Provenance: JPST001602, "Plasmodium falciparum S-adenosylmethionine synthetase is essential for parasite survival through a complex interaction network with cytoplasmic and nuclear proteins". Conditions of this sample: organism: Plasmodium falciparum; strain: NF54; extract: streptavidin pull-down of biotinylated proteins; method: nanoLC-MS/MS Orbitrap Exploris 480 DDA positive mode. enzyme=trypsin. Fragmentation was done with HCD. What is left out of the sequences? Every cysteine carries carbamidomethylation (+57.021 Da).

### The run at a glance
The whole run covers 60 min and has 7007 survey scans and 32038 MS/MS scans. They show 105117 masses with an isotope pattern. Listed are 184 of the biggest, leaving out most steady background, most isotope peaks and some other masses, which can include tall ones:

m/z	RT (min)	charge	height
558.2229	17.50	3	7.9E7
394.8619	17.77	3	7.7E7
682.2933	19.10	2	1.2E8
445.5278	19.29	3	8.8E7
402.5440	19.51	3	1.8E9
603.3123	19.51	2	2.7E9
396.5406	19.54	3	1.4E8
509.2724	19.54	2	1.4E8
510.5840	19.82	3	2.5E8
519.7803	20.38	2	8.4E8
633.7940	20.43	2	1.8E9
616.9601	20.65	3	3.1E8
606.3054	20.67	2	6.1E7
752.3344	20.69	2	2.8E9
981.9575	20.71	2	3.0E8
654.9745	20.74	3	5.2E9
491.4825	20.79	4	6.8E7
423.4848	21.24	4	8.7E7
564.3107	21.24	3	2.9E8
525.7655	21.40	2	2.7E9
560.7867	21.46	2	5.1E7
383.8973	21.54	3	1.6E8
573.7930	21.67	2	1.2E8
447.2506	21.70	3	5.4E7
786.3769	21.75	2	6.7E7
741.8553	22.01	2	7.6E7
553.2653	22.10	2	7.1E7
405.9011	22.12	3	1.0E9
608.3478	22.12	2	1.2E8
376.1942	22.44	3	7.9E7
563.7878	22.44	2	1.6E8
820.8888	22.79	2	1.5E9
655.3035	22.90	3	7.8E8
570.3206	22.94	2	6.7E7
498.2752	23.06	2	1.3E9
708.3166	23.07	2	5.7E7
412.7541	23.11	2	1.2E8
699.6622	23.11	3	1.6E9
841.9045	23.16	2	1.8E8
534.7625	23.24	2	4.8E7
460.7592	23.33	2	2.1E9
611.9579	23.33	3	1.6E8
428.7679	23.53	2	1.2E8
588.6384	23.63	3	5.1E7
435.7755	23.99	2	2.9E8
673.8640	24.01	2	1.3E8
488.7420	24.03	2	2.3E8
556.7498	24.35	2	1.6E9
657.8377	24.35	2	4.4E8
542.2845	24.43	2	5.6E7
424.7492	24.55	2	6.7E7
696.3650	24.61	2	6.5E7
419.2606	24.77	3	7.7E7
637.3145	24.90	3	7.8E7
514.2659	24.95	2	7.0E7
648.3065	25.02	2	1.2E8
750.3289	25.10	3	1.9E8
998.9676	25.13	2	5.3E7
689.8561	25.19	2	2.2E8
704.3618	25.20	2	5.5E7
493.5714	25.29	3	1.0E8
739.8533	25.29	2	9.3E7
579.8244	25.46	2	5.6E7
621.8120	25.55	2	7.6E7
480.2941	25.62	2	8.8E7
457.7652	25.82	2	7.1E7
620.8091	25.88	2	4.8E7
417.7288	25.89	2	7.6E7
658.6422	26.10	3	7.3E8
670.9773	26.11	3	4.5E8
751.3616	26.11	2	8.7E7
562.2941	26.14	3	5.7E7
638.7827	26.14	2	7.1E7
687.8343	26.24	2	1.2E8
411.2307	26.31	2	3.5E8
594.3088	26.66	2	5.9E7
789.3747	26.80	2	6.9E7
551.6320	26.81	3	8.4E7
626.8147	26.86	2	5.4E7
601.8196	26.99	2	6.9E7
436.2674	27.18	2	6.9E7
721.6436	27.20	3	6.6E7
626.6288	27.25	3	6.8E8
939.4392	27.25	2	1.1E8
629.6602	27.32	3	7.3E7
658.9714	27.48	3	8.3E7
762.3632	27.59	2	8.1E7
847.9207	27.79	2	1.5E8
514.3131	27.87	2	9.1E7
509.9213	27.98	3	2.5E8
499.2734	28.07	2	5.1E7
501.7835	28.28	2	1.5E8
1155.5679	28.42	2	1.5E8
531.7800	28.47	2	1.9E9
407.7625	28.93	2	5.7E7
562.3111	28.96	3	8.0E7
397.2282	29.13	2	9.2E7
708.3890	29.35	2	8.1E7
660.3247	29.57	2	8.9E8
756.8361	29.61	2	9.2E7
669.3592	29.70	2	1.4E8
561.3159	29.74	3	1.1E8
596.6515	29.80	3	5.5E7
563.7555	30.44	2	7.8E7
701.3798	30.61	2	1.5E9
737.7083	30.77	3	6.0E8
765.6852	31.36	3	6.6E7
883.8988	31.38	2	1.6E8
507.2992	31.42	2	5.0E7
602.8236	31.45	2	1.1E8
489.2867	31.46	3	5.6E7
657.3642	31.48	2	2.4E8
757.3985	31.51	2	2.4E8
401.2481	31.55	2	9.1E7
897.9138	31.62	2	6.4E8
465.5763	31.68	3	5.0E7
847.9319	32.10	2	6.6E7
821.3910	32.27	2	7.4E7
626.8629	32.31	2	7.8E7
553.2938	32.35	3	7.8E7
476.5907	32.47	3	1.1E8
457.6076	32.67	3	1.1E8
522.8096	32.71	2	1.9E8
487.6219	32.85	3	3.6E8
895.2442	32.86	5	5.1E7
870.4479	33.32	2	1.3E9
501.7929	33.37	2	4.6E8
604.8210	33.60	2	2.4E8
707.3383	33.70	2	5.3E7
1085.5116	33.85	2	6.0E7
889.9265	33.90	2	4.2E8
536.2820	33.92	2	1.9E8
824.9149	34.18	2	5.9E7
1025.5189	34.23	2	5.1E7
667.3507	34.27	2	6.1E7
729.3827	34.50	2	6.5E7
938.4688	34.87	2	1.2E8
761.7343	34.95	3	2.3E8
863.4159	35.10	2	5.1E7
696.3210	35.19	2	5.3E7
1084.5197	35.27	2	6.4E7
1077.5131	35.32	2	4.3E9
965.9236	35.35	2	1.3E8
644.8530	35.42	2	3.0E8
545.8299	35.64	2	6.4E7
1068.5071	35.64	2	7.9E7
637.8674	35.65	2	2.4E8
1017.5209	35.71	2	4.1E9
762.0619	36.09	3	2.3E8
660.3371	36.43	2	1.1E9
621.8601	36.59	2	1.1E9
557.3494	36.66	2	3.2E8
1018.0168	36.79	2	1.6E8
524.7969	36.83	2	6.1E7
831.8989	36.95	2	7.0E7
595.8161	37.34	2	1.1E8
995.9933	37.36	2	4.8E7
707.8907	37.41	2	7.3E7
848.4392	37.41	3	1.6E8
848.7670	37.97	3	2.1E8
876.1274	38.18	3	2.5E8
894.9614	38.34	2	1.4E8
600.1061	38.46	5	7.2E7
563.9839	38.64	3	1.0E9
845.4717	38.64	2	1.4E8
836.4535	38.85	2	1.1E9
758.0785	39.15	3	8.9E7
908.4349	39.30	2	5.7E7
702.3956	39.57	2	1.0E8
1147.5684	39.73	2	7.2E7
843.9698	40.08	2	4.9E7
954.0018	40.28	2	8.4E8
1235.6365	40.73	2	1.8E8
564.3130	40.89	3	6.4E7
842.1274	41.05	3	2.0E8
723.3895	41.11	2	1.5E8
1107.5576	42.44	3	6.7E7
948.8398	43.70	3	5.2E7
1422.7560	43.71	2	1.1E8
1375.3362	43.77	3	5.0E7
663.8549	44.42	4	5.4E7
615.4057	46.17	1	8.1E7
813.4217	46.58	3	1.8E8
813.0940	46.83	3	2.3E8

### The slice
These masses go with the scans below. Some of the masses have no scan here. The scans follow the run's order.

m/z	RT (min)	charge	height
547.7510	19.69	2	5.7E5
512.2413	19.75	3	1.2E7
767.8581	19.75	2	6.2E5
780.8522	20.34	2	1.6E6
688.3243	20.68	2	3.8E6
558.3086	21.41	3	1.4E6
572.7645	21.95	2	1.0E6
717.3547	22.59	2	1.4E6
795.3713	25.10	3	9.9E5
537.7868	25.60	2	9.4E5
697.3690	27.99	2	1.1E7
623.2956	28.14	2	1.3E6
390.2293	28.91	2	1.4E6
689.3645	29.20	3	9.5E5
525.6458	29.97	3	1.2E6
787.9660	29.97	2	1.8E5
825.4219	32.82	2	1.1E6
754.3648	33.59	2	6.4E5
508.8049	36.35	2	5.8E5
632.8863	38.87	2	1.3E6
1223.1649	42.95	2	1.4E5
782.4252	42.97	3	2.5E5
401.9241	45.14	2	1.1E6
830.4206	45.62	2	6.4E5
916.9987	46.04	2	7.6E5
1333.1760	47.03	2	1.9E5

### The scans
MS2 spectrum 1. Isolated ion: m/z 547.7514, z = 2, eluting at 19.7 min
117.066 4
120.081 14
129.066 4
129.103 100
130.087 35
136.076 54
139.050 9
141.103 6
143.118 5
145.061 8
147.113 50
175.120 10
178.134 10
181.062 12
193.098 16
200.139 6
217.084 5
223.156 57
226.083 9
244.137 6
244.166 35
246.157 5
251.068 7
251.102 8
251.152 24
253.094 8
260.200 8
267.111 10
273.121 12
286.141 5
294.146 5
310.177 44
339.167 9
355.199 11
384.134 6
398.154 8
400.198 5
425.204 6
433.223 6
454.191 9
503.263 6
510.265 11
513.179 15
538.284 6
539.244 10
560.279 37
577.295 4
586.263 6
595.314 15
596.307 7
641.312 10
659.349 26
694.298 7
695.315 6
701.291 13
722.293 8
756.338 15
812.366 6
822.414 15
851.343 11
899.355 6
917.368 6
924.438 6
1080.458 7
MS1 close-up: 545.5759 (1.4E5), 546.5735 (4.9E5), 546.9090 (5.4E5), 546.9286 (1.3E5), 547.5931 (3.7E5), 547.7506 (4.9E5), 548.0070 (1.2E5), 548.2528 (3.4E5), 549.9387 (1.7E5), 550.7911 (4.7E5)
Sequences that fit:
#1 [Gln->pyro-Glu]-QNIDMHEPK, confident, 99%
Labelled peaks: 129.103 [y1-H2O]; 130.087 [y1-NH3]; 147.113 [y1]; 226.083 [b2]; 244.166 [y2]; 339.167 [b3]; 355.199 [y3-H2O]; 384.134 [int(DMH)]; 454.191 [b4]; 510.265 [y4]; 513.179 [int(DMHE)]; 539.244 [prec-NH3++]; 641.312 [y5]; 694.298 [a6]; 722.293 [b6]; 756.338 [y6]; 851.343 [b7]
Another precursor seems to contribute: HIGYDDESKGLDYK/3 at m/z 547.26, with 251.152 [b2]; 310.177 [y2]; 425.204 [y3]; 586.263 [b5]; 595.314 [y5]; 701.291 [b6]; 917.368 [b8]

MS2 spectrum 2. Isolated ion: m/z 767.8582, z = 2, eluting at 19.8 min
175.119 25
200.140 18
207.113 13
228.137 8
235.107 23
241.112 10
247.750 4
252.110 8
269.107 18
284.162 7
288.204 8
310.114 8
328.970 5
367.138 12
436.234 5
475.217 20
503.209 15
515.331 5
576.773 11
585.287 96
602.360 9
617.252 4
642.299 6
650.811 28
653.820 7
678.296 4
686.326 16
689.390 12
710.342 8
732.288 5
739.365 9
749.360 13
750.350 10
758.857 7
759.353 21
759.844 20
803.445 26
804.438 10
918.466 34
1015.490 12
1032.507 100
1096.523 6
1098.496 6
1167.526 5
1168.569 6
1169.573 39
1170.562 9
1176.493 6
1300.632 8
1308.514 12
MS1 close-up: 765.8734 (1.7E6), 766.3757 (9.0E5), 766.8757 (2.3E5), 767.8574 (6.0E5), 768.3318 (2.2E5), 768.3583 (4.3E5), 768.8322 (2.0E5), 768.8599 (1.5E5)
Sequences that fit:
#1 YAMHNDNSSGGLIR, confident, 99%
Labelled peaks: 175.119 [y1]; 207.113 [a2]; 228.137 [int(GGL)]; 235.107 [b2]; 241.112 [int(MH-CO)]; 252.110 [int(HN)]; 269.107 [int(MH)]; 288.204 [y2]; 367.138 [int(HND)]; 475.217 [a4]; 503.209 [b4]; 515.331 [y5]; 576.773 [y11-NH3++]; 585.287 [y11++]; 602.360 [y6]; 617.252 [b5]; 642.299 [y12-NH3++]; 650.811 [y12++]; 686.326 [y13++]; 689.390 [y7]; 732.288 [b6]; 758.857 [prec-H2O++]; 759.353 [prec-NH3++]; 803.445 [y8]; 918.466 [y9]; 1015.490 [y10-NH3]; 1032.507 [y10]; 1169.573 [y11]

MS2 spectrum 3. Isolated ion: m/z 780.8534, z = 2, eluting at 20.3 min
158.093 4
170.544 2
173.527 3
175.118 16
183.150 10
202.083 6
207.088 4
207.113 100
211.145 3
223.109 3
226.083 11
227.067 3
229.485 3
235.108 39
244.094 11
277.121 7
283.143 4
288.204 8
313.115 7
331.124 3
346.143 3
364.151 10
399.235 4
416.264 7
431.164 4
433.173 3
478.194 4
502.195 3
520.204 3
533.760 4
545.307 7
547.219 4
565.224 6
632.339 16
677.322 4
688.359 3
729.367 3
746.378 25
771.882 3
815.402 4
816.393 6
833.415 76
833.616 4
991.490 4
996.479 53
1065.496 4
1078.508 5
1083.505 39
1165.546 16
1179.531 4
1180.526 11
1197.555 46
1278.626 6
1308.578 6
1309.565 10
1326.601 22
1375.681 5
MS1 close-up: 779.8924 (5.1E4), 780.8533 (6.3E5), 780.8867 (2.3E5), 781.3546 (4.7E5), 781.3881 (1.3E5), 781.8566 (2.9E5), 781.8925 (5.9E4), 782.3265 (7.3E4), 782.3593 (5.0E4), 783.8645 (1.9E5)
Sequences that fit:
#1 SFENSYSNSEQIR, confident, 99%
Labelled peaks: 158.093 [y1-NH3]; 175.118 [y1]; 202.083 [int(NS)]; 207.113 [a2]; 226.083 [int(EN-H2O)]; 235.108 [b2]; 244.094 [int(EN)]; 277.121 [int(FE)]; 288.204 [y2]; 313.115 [int(ENS-H2O)]; 331.124 [int(ENS)]; 346.143 [b3-H2O]; 364.151 [b3]; 399.235 [y3-NH3]; 416.264 [y3]; 478.194 [b4]; 545.307 [y4]; 547.219 [b5-H2O]; 565.224 [b5]; 632.339 [y5]; 746.378 [y6]; 815.402 [y7-H2O]; 816.393 [y7-NH3]; 833.415 [y7]; 996.479 [y8]; 1065.496 [y9-H2O]; 1083.505 [y9]; 1179.531 [y10-H2O]; 1180.526 [y10-NH3]; 1197.555 [y10]; 1308.578 [y11-H2O]; 1309.565 [y11-NH3]; 1326.601 [y11]
Another precursor seems to contribute: NAPISSSNLTGENTR/2 at m/z 780.89, with 283.143 [b3]; 677.322 [y6]; 991.490 [y9]; 1165.546 [y11]; 1278.626 [y12]; 1375.681 [y13]

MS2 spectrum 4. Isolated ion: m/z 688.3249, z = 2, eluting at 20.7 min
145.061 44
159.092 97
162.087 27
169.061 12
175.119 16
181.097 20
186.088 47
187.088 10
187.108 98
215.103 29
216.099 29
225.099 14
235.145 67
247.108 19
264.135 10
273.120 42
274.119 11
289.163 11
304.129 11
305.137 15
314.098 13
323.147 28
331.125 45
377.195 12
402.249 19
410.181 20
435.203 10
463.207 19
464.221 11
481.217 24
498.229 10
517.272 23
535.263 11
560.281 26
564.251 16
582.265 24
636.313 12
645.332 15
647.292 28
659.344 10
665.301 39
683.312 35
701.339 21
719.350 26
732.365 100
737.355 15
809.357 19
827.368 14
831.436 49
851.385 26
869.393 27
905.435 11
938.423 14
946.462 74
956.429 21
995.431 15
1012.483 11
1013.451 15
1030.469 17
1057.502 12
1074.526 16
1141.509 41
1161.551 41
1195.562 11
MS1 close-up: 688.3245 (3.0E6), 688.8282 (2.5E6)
Sequences that fit:
#1 DVSQDVSQDINR, fairly confident, 90%
Labelled peaks: 175.119 [y1]; 187.108 [a2]; 215.103 [b2]; 289.163 [y2]; 331.125 [int(SQD)]; 402.249 [y3]; 517.272 [y4]; 645.332 [y5]; 732.365 [y6]; 831.436 [y7]; 946.462 [y8]; 1057.502 [y9-NH3]; 1074.526 [y9]; 1161.551 [y10]

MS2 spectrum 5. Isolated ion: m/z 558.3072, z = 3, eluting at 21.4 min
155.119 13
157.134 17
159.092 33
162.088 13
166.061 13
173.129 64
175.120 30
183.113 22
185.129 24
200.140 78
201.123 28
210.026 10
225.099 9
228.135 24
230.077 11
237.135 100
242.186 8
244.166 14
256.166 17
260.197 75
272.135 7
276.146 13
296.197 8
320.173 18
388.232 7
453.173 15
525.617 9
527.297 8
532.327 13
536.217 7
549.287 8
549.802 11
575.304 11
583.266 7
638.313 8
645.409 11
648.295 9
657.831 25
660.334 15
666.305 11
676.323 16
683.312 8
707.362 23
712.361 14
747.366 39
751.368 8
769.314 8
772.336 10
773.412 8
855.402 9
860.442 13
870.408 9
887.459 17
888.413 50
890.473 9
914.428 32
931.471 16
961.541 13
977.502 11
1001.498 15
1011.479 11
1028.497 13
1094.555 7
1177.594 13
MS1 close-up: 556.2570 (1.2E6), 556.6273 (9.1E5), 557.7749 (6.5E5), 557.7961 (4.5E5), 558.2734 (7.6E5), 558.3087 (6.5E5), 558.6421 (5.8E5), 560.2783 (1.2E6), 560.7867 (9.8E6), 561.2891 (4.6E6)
Sequences that fit:
#1 VHT[Dehydrated]VLISTQHAEDIK, fairly confident, 85%
Labelled peaks: 237.135 [b2]; 242.186 [y2-H2O]; 260.197 [y2]; 296.197 [int(T[Dehydrated]VL)]; 320.173 [b3]; 453.173 [int(HAED)]; 532.327 [b5]; 549.802 [b10++]; 575.304 [y5]; 645.409 [b6]; 707.362 [b13++]; 712.361 [y6]; 961.541 [b9]; 1011.479 [y9-NH3]; 1028.497 [y9]

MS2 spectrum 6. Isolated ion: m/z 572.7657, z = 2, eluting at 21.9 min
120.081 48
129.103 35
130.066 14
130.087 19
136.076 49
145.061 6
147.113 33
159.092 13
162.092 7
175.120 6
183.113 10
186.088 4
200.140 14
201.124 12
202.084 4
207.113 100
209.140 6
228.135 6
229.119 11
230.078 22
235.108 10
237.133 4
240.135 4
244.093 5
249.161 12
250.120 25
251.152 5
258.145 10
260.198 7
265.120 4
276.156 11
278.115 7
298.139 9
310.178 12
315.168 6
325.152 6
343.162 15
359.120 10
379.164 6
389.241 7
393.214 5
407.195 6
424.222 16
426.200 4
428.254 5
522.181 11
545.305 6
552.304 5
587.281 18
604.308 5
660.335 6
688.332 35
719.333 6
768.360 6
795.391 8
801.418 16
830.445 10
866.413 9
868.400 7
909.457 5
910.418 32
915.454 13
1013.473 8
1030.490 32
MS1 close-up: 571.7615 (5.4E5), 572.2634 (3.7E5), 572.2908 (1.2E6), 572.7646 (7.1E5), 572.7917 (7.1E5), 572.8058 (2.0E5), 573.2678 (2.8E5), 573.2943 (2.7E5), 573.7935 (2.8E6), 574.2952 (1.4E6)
Sequences that fit:
#1 SFDDQYIEK, confident, 99%
Labelled peaks: 120.081 [F immonium]; 129.103 [y1-H2O]; 130.087 [y1-NH3]; 136.076 [Y immonium]; 147.113 [y1]; 207.113 [a2]; 235.108 [b2]; 258.145 [y2-H2O]; 276.156 [y2]; 359.120 [int(DDQ)]; 389.241 [y3]; 522.181 [int(DDQY)]; 552.304 [y4]; 795.391 [y6]; 910.418 [y7]

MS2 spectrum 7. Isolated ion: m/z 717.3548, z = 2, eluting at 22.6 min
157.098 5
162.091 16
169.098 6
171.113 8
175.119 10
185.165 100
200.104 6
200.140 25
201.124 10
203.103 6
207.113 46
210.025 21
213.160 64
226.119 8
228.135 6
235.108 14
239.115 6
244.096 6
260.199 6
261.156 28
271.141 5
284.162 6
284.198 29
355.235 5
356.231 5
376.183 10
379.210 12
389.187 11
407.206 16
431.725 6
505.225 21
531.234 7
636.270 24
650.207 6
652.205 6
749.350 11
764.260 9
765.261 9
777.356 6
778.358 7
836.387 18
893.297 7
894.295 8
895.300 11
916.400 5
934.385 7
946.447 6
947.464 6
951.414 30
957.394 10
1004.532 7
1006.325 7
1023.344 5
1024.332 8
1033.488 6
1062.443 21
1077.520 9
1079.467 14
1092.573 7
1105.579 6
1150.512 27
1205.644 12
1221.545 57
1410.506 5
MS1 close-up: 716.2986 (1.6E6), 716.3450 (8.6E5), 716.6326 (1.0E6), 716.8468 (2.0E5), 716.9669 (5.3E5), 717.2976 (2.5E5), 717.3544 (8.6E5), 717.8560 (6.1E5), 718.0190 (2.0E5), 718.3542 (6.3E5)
Sequences that fit:
#1 IVAAQDSLMEDNK, confident, 99%
Labelled peaks: 171.113 [int(VA)]; 185.165 [a2]; 200.104 [int(AQ)]; 201.124 [int(SL)]; 213.160 [b2]; 261.156 [y2]; 271.141 [int(AAQ)]; 284.198 [b3]; 355.235 [b4]; 376.183 [y3]; 505.225 [y4]; 531.234 [y9-H2O++]; 636.270 [y5]; 749.350 [y6]; 836.387 [y7]; 934.385 [y8-NH3]; 951.414 [y8]; 1062.443 [y9-NH3]; 1079.467 [y9]; 1150.512 [y10]; 1221.545 [y11]

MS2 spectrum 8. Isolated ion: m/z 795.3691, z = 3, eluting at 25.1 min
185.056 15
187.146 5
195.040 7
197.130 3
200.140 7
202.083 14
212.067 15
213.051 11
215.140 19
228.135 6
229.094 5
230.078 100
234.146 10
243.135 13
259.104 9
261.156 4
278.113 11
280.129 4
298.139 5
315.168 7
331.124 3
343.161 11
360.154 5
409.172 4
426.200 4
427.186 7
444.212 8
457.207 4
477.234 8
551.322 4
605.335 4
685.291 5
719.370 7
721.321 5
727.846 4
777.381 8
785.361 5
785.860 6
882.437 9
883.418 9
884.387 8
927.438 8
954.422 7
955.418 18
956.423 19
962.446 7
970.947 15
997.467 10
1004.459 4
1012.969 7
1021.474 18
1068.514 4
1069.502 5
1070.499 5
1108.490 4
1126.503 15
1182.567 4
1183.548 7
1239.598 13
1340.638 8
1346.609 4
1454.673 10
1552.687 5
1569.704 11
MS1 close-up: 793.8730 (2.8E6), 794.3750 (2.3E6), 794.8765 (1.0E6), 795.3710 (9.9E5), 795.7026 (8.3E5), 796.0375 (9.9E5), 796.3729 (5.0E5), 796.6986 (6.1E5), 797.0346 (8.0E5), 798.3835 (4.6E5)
Sequences that fit:
#1 DNITSGNIDNTLEDYNKNESK, confident, 99%
Labelled peaks: 187.146 [int(IT-CO)]; 197.130 [int(IT-H2O)]; 200.140 [int(NI-CO)]; 202.083 [a2]; 212.067 [b2-H2O]; 213.051 [b2-NH3]; 215.140 [int(IT)]; 228.135 [int(NI)]; 230.078 [b2]; 234.146 [y2]; 243.135 [int(LE)]; 259.104 [int(SGN)]; 278.113 [int(YN)]; 315.168 [a3]; 331.124 [int(DNT)]; 343.161 [b3]; 360.154 [int(TSGN)]; 426.200 [b4-H2O]; 427.186 [b4-NH3]; 444.212 [b4]; 457.207 [int(NIDN)]; 477.234 [y4]; 605.335 [y5]; 685.291 [b7-NH3]; 719.370 [y6]; 727.846 [y12++]; 785.361 [y13++]; 785.860 [y13++ iso1]; 882.437 [y7]; 927.438 [y16++]; 954.422 [b17++]; 962.446 [y17-NH3++]; 970.947 [y17++]; 997.467 [y8]; 1012.969 [y18-NH3++]; 1021.474 [y18++]; 1069.502 [y19-NH3++]; 1108.490 [y9-H2O]; 1126.503 [y9]; 1239.598 [y10]; 1340.638 [y11]; 1454.673 [y12]; 1552.687 [y13-NH3]; 1569.704 [y13]

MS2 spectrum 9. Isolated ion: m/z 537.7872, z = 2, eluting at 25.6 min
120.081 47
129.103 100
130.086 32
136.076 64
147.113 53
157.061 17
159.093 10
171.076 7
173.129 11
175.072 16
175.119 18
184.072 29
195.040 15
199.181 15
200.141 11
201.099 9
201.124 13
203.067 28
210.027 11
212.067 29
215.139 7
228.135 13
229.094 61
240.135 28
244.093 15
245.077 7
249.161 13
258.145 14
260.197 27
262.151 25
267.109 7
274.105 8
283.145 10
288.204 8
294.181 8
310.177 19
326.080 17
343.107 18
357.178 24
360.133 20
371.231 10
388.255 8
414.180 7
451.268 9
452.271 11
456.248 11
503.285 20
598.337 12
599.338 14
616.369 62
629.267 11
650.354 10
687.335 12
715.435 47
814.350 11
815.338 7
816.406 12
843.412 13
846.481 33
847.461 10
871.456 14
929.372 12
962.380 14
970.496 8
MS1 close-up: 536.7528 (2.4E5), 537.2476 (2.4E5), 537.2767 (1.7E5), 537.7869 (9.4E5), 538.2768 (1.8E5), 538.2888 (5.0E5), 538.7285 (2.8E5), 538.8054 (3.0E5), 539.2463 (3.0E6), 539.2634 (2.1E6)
Sequences that fit:
#1 NNMVLNEIK, confident, 99%
Labelled peaks: 129.103 [y1-H2O]; 130.086 [y1-NH3]; 147.113 [y1]; 201.099 [a2]; 212.067 [b2-NH3]; 229.094 [b2]; 260.197 [y2]; 343.107 [b3-NH3]; 357.178 [int(LNE)]; 360.133 [b3]; 371.231 [y3-H2O]; 456.248 [int(VLNE)]; 503.285 [y4]; 599.338 [y5-NH3]; 616.369 [y5]; 715.435 [y6]; 846.481 [y7]

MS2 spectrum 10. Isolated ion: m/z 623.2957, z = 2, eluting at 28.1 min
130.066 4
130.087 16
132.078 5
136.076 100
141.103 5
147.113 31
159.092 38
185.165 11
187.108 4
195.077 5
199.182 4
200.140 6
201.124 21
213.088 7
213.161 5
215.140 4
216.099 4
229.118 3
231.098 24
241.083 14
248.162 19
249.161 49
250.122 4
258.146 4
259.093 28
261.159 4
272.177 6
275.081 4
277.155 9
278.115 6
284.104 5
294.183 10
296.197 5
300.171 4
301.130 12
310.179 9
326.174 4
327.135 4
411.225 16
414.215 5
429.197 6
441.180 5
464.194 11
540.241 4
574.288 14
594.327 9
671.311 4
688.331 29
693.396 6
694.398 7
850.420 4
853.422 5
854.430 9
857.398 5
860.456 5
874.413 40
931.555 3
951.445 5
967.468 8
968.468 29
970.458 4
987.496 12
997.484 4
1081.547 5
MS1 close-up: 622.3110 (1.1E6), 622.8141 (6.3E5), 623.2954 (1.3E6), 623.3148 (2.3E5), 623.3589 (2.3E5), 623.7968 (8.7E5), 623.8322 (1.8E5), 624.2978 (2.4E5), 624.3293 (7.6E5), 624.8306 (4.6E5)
Sequences that fit:
#1 EEIWNYYTK, confident, 99%
Labelled peaks: 130.087 [y1-NH3]; 136.076 [Y immonium]; 147.113 [y1]; 159.092 [W immonium]; 231.098 [a2]; 241.083 [b2-H2O]; 248.162 [y2]; 250.122 [int(NY-CO)]; 259.093 [b2]; 272.177 [int(IW-CO)]; 278.115 [int(NY)]; 300.171 [int(IW)]; 301.130 [int(WN)]; 327.135 [int(YY)]; 411.225 [y3]; 414.215 [int(IWN)]; 429.197 [y6-NH3++]; 441.180 [int(NYY)]; 464.194 [int(WNY)]; 540.241 [b4-H2O]; 574.288 [y4]; 671.311 [y5-NH3]; 688.331 [y5]; 874.413 [y6]; 987.496 [y7]

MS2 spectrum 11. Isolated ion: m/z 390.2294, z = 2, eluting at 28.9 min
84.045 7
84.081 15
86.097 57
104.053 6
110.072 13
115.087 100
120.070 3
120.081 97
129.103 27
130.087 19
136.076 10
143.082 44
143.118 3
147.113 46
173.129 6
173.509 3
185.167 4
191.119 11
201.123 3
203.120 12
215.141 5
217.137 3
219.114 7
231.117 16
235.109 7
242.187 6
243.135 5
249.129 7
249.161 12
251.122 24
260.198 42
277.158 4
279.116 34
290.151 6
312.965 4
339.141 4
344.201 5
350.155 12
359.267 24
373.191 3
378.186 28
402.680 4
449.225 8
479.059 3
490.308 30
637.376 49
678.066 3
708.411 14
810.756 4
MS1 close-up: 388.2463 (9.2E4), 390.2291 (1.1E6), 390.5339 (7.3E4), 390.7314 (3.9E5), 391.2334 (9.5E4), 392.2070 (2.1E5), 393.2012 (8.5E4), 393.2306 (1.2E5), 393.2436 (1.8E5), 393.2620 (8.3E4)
Sequences that fit:
#1 AAFMVLK, confident, 99%
Labelled peaks: 84.081 [K-NH3 immonium]; 86.097 [L/I immonium]; 104.053 [M immonium]; 115.087 [a2]; 120.081 [F immonium]; 129.103 [y1-H2O]; 130.087 [y1-NH3]; 143.082 [b2]; 147.113 [y1]; 191.119 [int(AF-CO)]; 203.120 [int(MV-CO)]; 219.114 [int(AF)]; 231.117 [int(MV)]; 242.187 [y2-H2O]; 251.122 [int(FM-CO)]; 260.198 [y2]; 279.116 [int(FM)]; 290.151 [b3]; 344.201 [int(MVL)]; 350.155 [int(AFM)]; 359.267 [y3]; 378.186 [int(FMV)]; 449.225 [int(AFMV)]; 490.308 [y4]; 637.376 [y5]; 708.411 [y6]

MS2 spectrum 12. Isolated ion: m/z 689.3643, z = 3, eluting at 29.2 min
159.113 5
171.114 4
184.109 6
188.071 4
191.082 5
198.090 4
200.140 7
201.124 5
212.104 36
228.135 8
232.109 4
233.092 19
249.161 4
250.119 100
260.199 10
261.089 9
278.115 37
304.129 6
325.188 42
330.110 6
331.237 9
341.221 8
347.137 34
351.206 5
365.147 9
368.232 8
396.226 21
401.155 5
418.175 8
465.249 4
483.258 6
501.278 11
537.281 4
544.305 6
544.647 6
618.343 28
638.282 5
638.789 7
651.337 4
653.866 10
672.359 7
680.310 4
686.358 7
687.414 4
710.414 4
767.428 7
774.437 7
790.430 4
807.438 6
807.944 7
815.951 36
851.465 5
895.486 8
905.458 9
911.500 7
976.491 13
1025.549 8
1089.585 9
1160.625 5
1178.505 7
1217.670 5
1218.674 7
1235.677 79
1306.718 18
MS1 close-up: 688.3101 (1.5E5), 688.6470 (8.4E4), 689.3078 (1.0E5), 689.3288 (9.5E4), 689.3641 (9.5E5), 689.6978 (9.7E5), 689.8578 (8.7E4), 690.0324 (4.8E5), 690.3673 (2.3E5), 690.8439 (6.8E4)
Sequences that fit:
#1 NYSAPNLAPLNHSQIDAIK, confident, 99%
Labelled peaks: 184.109 [int(PN-CO)]; 200.140 [int(NL-CO)]; 212.104 [int(PN)]; 228.135 [int(NL)]; 250.119 [a2]; 260.199 [y2]; 261.089 [b2-NH3]; 278.115 [b2]; 325.188 [int(PNL)]; 331.237 [y3]; 347.137 [b3-H2O]; 365.147 [b3]; 396.226 [int(APNL)]; 418.175 [b4-H2O]; 618.343 [y11++]; 653.866 [y12++]; 687.414 [y6]; 710.414 [y13++]; 767.428 [y14++]; 774.437 [y7]; 807.438 [y15-NH3++]; 807.944 [y15-NH3++ iso1]; 815.951 [y15++]; 851.465 [y16++]; 911.500 [y8]; 1025.549 [y9]; 1217.670 [y11-H2O]; 1218.674 [y11-NH3]; 1235.677 [y11]; 1306.718 [y12]

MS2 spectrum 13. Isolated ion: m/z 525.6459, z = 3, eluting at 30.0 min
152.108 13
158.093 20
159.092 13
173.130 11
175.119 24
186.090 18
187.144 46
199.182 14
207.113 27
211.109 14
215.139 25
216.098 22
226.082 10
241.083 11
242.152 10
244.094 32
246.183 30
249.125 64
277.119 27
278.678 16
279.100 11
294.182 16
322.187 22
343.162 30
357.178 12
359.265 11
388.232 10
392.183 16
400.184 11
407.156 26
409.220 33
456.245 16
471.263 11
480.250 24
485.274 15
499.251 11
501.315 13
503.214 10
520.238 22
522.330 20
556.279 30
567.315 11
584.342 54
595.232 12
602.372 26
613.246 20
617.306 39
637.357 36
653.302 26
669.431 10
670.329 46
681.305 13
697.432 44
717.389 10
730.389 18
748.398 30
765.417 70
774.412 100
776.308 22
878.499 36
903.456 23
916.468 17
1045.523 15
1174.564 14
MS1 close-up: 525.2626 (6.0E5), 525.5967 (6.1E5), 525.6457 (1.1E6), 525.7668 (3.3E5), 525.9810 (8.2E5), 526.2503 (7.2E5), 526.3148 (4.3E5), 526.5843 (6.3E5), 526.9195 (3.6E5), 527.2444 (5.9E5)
Sequences that fit:
#1 IKNEVIIQDYIVK, confident, 99%
Labelled peaks: 246.183 [y2]; 343.162 [int(NEV)]; 357.178 [int(IQD)]; 359.265 [y3]; 392.183 [int(DYI)]; 407.156 [int(QDY)]; 456.245 [int(NEVI)]; 485.274 [b4]; 520.238 [int(IQDY)]; 522.330 [y4]; 567.315 [b5-NH3]; 584.342 [b5]; 637.357 [y5]; 669.431 [a6]; 697.432 [b6]; 748.398 [y6-NH3]; 765.417 [y6]; 878.499 [y7]
Another precursor seems to contribute: LTNAEEWIHGEFK/3 at m/z 525.26, with 215.139 [b2]; 294.182 [y2]; 480.250 [y4]; 617.306 [y5]; 730.389 [y6]; 916.468 [y7]; 1174.564 [y9]

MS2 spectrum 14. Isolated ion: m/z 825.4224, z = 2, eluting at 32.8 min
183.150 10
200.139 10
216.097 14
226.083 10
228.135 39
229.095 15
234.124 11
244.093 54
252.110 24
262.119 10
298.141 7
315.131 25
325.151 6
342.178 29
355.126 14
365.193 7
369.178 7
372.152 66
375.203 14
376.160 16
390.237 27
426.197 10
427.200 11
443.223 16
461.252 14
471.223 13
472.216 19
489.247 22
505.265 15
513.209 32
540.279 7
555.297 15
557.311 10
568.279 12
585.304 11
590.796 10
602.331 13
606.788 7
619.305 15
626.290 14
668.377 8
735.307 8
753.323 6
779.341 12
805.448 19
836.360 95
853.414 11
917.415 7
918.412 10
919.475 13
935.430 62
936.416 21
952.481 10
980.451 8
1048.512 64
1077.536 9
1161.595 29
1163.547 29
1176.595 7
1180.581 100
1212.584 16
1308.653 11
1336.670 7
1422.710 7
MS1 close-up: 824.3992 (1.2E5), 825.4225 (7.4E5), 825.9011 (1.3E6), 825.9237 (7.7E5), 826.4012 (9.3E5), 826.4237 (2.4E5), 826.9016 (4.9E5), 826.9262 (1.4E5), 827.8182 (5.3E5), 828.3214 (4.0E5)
Sequences that fit:
#1 LNNFLLVGCNN[Deamidated]GSVK, confident, 98%
Labelled peaks: 200.139 [a2]; 228.135 [b2]; 229.095 [int(NN)]; 234.124 [int(NF-CO)]; 262.119 [int(NF)]; 325.151 [b3-NH3]; 342.178 [b3]; 375.203 [int(NFL)]; 376.160 [int(NNF)]; 390.237 [y4]; 461.252 [a4]; 472.216 [b4-NH3]; 489.247 [b4]; 505.265 [y5]; 585.304 [b5-NH3]; 602.331 [b5]; 619.305 [y6]; 779.341 [y7]; 836.360 [y8]; 917.415 [y9-H2O]; 935.430 [y9]; 1048.512 [y10]; 1161.595 [y11]; 1422.710 [y13]

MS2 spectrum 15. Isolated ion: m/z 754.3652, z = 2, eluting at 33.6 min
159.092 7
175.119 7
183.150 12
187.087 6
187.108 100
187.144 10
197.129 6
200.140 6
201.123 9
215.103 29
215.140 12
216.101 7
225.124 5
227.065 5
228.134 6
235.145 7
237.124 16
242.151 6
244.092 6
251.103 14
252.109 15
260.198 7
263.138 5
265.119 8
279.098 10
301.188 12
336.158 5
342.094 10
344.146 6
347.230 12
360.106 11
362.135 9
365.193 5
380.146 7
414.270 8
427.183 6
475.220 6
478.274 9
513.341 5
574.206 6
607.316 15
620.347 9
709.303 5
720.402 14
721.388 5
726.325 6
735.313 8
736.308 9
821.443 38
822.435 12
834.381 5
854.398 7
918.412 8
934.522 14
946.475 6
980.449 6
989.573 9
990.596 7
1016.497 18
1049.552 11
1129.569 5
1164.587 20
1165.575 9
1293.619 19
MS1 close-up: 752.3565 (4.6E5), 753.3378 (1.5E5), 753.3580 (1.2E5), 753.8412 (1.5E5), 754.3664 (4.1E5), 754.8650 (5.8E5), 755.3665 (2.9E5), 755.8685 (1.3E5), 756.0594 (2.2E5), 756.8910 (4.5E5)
Sequences that fit:
#1 DVEDDITIEMSIK, confident, 99%
Labelled peaks: 187.108 [a2]; 187.144 [int(IT-CO)]; 197.129 [int(IT-H2O)]; 201.123 [int(SI)]; 215.103 [b2]; 215.140 [int(IT)]; 260.198 [y2]; 342.094 [int(EDD-H2O)]; 344.146 [b3]; 347.230 [y3]; 360.106 [int(EDD)]; 475.220 [int(TIEM)]; 478.274 [y4]; 574.206 [b5]; 607.316 [y5]; 720.402 [y6]; 821.443 [y7]; 934.522 [y8]; 1049.552 [y9]; 1164.587 [y10]; 1293.619 [y11]

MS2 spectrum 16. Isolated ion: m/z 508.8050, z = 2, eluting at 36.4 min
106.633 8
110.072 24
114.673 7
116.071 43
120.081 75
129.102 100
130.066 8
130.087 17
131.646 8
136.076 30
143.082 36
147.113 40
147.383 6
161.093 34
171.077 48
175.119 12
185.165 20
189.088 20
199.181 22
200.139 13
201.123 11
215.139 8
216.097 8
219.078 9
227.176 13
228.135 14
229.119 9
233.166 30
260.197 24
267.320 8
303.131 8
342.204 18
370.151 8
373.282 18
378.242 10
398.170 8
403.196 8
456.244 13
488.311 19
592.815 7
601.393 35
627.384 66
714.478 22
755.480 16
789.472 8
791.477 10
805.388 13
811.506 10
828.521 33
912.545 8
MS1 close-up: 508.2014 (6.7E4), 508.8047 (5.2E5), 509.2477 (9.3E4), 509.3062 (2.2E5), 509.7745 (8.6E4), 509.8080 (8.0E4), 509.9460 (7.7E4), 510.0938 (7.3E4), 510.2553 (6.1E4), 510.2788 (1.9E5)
Sequences that fit:
#1 STNLIDLLK, confident, 99%
Labelled peaks: 129.102 [y1-H2O]; 130.087 [y1-NH3]; 147.113 [y1]; 161.093 [a2]; 171.077 [b2-H2O]; 189.088 [b2]; 260.197 [y2]; 303.131 [b3]; 342.204 [int(LID)]; 373.282 [y3]; 456.244 [int(NLID)]; 488.311 [y4]; 601.393 [y5]; 714.478 [y6]; 828.521 [y7]; 912.545 [y8-NH3]

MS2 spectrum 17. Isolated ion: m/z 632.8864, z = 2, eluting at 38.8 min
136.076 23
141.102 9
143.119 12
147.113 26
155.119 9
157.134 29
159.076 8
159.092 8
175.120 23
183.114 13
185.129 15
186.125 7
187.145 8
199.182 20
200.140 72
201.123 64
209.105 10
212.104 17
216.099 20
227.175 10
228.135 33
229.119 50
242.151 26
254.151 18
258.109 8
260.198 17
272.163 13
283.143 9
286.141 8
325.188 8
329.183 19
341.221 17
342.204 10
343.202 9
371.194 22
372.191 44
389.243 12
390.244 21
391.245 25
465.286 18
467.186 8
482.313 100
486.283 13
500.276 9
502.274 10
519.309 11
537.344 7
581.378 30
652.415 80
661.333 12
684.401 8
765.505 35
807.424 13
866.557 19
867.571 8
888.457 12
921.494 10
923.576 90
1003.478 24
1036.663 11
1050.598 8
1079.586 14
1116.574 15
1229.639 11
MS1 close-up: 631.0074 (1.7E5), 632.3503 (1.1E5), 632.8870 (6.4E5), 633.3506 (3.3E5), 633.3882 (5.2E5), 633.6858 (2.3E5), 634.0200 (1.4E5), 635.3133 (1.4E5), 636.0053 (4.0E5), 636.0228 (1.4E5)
Sequences that fit:
#1 DLIGTIAVPPLR, confident, 99%
Labelled peaks: 157.134 [int(IA-CO)]; 159.076 [int(GT)]; 175.120 [y1]; 185.129 [int(IA)]; 199.182 [int(LI-CO)]; 201.123 [a2]; 227.175 [int(LI)]; 229.119 [b2]; 254.151 [int(IGT-H2O)]; 272.163 [int(IGT)]; 342.204 [b3]; 343.202 [int(GTIA)]; 465.286 [y4-NH3]; 482.313 [y4]; 500.276 [b5]; 581.378 [y5]; 652.415 [y6]; 684.401 [b7]; 765.505 [y7]; 866.557 [y8]; 923.576 [y9]; 1036.663 [y10]
Another precursor seems to contribute: NLIISQLIDNINEDRK/3 at m/z 633.35, with 147.113 [y1]; 228.135 [b2]; 341.221 [b3]; 661.333 [y5]; 888.457 [y7]; 1116.574 [y9]

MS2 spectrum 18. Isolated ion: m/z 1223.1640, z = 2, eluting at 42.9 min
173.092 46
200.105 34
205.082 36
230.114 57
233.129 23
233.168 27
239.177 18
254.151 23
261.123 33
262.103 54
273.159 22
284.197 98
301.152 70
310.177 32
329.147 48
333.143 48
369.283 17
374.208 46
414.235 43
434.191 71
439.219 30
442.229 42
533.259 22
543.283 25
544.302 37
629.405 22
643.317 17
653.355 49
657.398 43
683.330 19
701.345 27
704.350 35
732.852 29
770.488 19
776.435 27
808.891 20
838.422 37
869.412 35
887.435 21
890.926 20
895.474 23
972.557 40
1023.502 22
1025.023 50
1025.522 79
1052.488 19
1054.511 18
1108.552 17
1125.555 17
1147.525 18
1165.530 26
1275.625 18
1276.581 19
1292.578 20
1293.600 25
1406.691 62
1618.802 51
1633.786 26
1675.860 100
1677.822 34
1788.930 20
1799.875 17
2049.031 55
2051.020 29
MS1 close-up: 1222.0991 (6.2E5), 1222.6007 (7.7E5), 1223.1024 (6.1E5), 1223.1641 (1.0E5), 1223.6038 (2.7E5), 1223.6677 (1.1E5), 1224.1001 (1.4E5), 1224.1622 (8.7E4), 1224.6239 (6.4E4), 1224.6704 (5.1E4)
Sequences that fit:
#1 LGILPYLGPDGK[Biotin]TQITIEYK, doubtful, 35%
Labelled peaks: 284.197 [b3]; 310.177 [y2]; 374.208 [int(LPY)]; 439.219 [y3]; 629.405 [a6]; 653.355 [y5]; 657.398 [b6]; 770.488 [b7]; 838.422 [y13++]; 1025.023 [y16++]; 1025.522 [y16++ iso1]; 1618.802 [y12]; 1675.860 [y13]; 1788.930 [y14]; 2049.031 [y16]

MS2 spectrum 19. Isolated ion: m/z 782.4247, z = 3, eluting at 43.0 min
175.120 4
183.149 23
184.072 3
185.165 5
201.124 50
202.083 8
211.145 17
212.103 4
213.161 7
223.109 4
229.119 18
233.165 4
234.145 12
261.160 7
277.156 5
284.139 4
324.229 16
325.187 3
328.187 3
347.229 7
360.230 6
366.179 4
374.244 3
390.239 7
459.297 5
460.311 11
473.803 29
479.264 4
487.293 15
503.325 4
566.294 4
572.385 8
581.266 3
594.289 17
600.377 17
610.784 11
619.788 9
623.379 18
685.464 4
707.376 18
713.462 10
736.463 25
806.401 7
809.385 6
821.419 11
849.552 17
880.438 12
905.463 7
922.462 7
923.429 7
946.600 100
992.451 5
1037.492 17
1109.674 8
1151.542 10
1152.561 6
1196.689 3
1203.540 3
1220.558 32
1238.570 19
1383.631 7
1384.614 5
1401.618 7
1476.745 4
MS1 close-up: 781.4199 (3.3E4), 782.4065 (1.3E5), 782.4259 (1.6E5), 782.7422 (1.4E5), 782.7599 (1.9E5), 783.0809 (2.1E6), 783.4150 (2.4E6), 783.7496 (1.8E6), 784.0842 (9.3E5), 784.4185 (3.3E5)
Sequences that fit:
#1 VLFLLPWENNTLVGTTDEKR, fairly confident, 90%
Labelled peaks: 175.120 [y1]; 185.165 [a2]; 213.161 [b2]; 360.230 [b3]; 806.401 [y7]; 880.438 [y15++]; 1476.745 [y13]
Another precursor seems to contribute: DIVEHINTDNSYPLLYLLSK/3 at m/z 783.08, with 229.119 [b2]; 234.145 [y2]; 328.187 [b3]; 347.229 [y3]; 594.289 [b5]; 623.379 [y5]; 707.376 [b6]; 736.463 [y6]; 821.419 [b7]; 849.552 [y7]; 922.462 [b8]; 946.600 [y8]; 1037.492 [b9]; 1151.542 [b10]; 1238.570 [b11]

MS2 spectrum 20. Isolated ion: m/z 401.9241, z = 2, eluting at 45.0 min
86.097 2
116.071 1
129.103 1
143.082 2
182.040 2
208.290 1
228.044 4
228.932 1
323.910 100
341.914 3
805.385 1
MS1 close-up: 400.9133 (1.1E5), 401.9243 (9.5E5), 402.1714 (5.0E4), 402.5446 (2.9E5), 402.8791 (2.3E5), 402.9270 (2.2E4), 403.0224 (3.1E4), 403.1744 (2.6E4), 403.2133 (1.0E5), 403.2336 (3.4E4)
Sequences that fit: unassigned

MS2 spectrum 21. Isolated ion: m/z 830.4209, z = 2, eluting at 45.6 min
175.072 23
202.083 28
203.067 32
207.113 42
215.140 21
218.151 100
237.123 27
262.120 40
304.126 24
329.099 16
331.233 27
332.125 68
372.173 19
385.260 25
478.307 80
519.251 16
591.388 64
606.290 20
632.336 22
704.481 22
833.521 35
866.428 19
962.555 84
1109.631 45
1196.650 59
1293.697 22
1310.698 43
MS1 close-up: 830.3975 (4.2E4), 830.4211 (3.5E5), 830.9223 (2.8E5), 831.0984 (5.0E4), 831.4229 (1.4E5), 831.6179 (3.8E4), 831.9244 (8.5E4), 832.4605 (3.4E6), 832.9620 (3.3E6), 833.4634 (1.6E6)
Sequences that fit:
#1 DSFNSFEEILFIAK, confident, 99%
Labelled peaks: 175.072 [a2]; 202.083 [int(NS)]; 203.067 [b2]; 218.151 [y2]; 262.120 [int(FN)]; 331.233 [y3]; 332.125 [b3-H2O]; 478.307 [y4]; 519.251 [int(FEEI)]; 591.388 [y5]; 704.481 [y6]; 833.521 [y7]; 962.555 [y8]; 1109.631 [y9]; 1196.650 [y10]; 1293.697 [y11-NH3]; 1310.698 [y11]

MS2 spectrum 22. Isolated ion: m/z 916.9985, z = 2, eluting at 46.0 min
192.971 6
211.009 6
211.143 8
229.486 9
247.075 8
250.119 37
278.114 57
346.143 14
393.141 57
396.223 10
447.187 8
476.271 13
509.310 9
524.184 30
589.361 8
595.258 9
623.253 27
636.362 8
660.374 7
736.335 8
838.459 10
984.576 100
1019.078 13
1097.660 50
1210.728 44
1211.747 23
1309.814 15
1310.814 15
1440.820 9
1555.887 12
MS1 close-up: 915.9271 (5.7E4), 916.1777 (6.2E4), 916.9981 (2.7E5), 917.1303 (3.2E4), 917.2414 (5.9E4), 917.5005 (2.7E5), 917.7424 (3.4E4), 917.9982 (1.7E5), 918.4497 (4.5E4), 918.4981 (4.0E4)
Sequences that fit:
#1 NYDMVILPINALSELK, confident, 99%
Labelled peaks: 211.143 [int(LP)]; 247.075 [int(DM)]; 250.119 [a2]; 278.114 [b2]; 346.143 [int(DMV)]; 393.141 [b3]; 396.223 [int(PINA)]; 476.271 [y4]; 509.310 [int(PINAL)]; 524.184 [b4]; 589.361 [y5]; 595.258 [a5]; 623.253 [b5]; 736.335 [b6]; 984.576 [y9]; 1097.660 [y10]; 1309.814 [y12]; 1310.814 [y12 iso1]; 1555.887 [y14]

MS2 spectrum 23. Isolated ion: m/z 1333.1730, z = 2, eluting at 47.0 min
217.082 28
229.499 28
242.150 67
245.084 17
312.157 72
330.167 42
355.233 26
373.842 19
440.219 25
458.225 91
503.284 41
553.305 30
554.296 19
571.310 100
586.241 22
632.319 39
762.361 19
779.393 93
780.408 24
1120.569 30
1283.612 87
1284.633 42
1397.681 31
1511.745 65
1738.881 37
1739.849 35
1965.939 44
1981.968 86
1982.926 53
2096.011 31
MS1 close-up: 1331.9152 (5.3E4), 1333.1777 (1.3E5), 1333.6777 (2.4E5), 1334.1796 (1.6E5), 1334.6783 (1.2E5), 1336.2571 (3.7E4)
Sequences that fit:
#1 DTIQLINENLDIYNNIFENIEK, confident, 99%
Labelled peaks: 217.082 [b2]; 242.150 [int(IQ)]; 312.157 [b3-H2O]; 330.167 [b3]; 355.233 [int(IQL)]; 440.219 [b4-H2O]; 458.225 [b4]; 503.284 [y4]; 553.305 [b5-H2O]; 571.310 [b5]; 632.319 [y5]; 762.361 [y6-NH3]; 779.393 [y6]; 1120.569 [y9]; 1283.612 [y10]; 1511.745 [y12]; 1738.881 [y14]; 1981.968 [y16]

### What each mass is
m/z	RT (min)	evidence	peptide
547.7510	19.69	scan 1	[Gln->pyro-Glu]-QNIDMHEPK
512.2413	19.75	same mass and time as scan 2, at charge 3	YAMHNDNSSGGLIR
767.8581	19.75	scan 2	YAMHNDNSSGGLIR
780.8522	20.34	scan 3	SFENSYSNSEQIR
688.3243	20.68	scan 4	DVSQDVSQDINR
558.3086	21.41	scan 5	VHT[Dehydrated]VLISTQHAEDIK
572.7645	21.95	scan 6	SFDDQYIEK
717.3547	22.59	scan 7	IVAAQDSLMEDNK
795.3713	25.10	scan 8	DNITSGNIDNTLEDYNKNESK
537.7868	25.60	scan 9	NNMVLNEIK
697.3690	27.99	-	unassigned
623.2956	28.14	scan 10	EEIWNYYTK
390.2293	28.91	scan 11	AAFMVLK
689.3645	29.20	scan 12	NYSAPNLAPLNHSQIDAIK
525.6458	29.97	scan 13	IKNEVIIQDYIVK
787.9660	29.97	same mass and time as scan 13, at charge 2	IKNEVIIQDYIVK
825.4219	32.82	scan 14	LNNFLLVGCNN[Deamidated]GSVK
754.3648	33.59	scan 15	DVEDDITIEMSIK
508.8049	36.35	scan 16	STNLIDLLK
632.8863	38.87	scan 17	DLIGTIAVPPLR
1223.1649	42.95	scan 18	LGILPYLGPDGK[Biotin]TQITIEYK (only a guess)
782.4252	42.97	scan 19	VLFLLPWENNTLVGTTDEKR
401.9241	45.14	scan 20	unassigned
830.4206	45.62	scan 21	DSFNSFEEILFIAK
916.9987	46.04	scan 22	NYDMVILPINALSELK
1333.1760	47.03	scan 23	DTIQLINENLDIYNNIFENIEK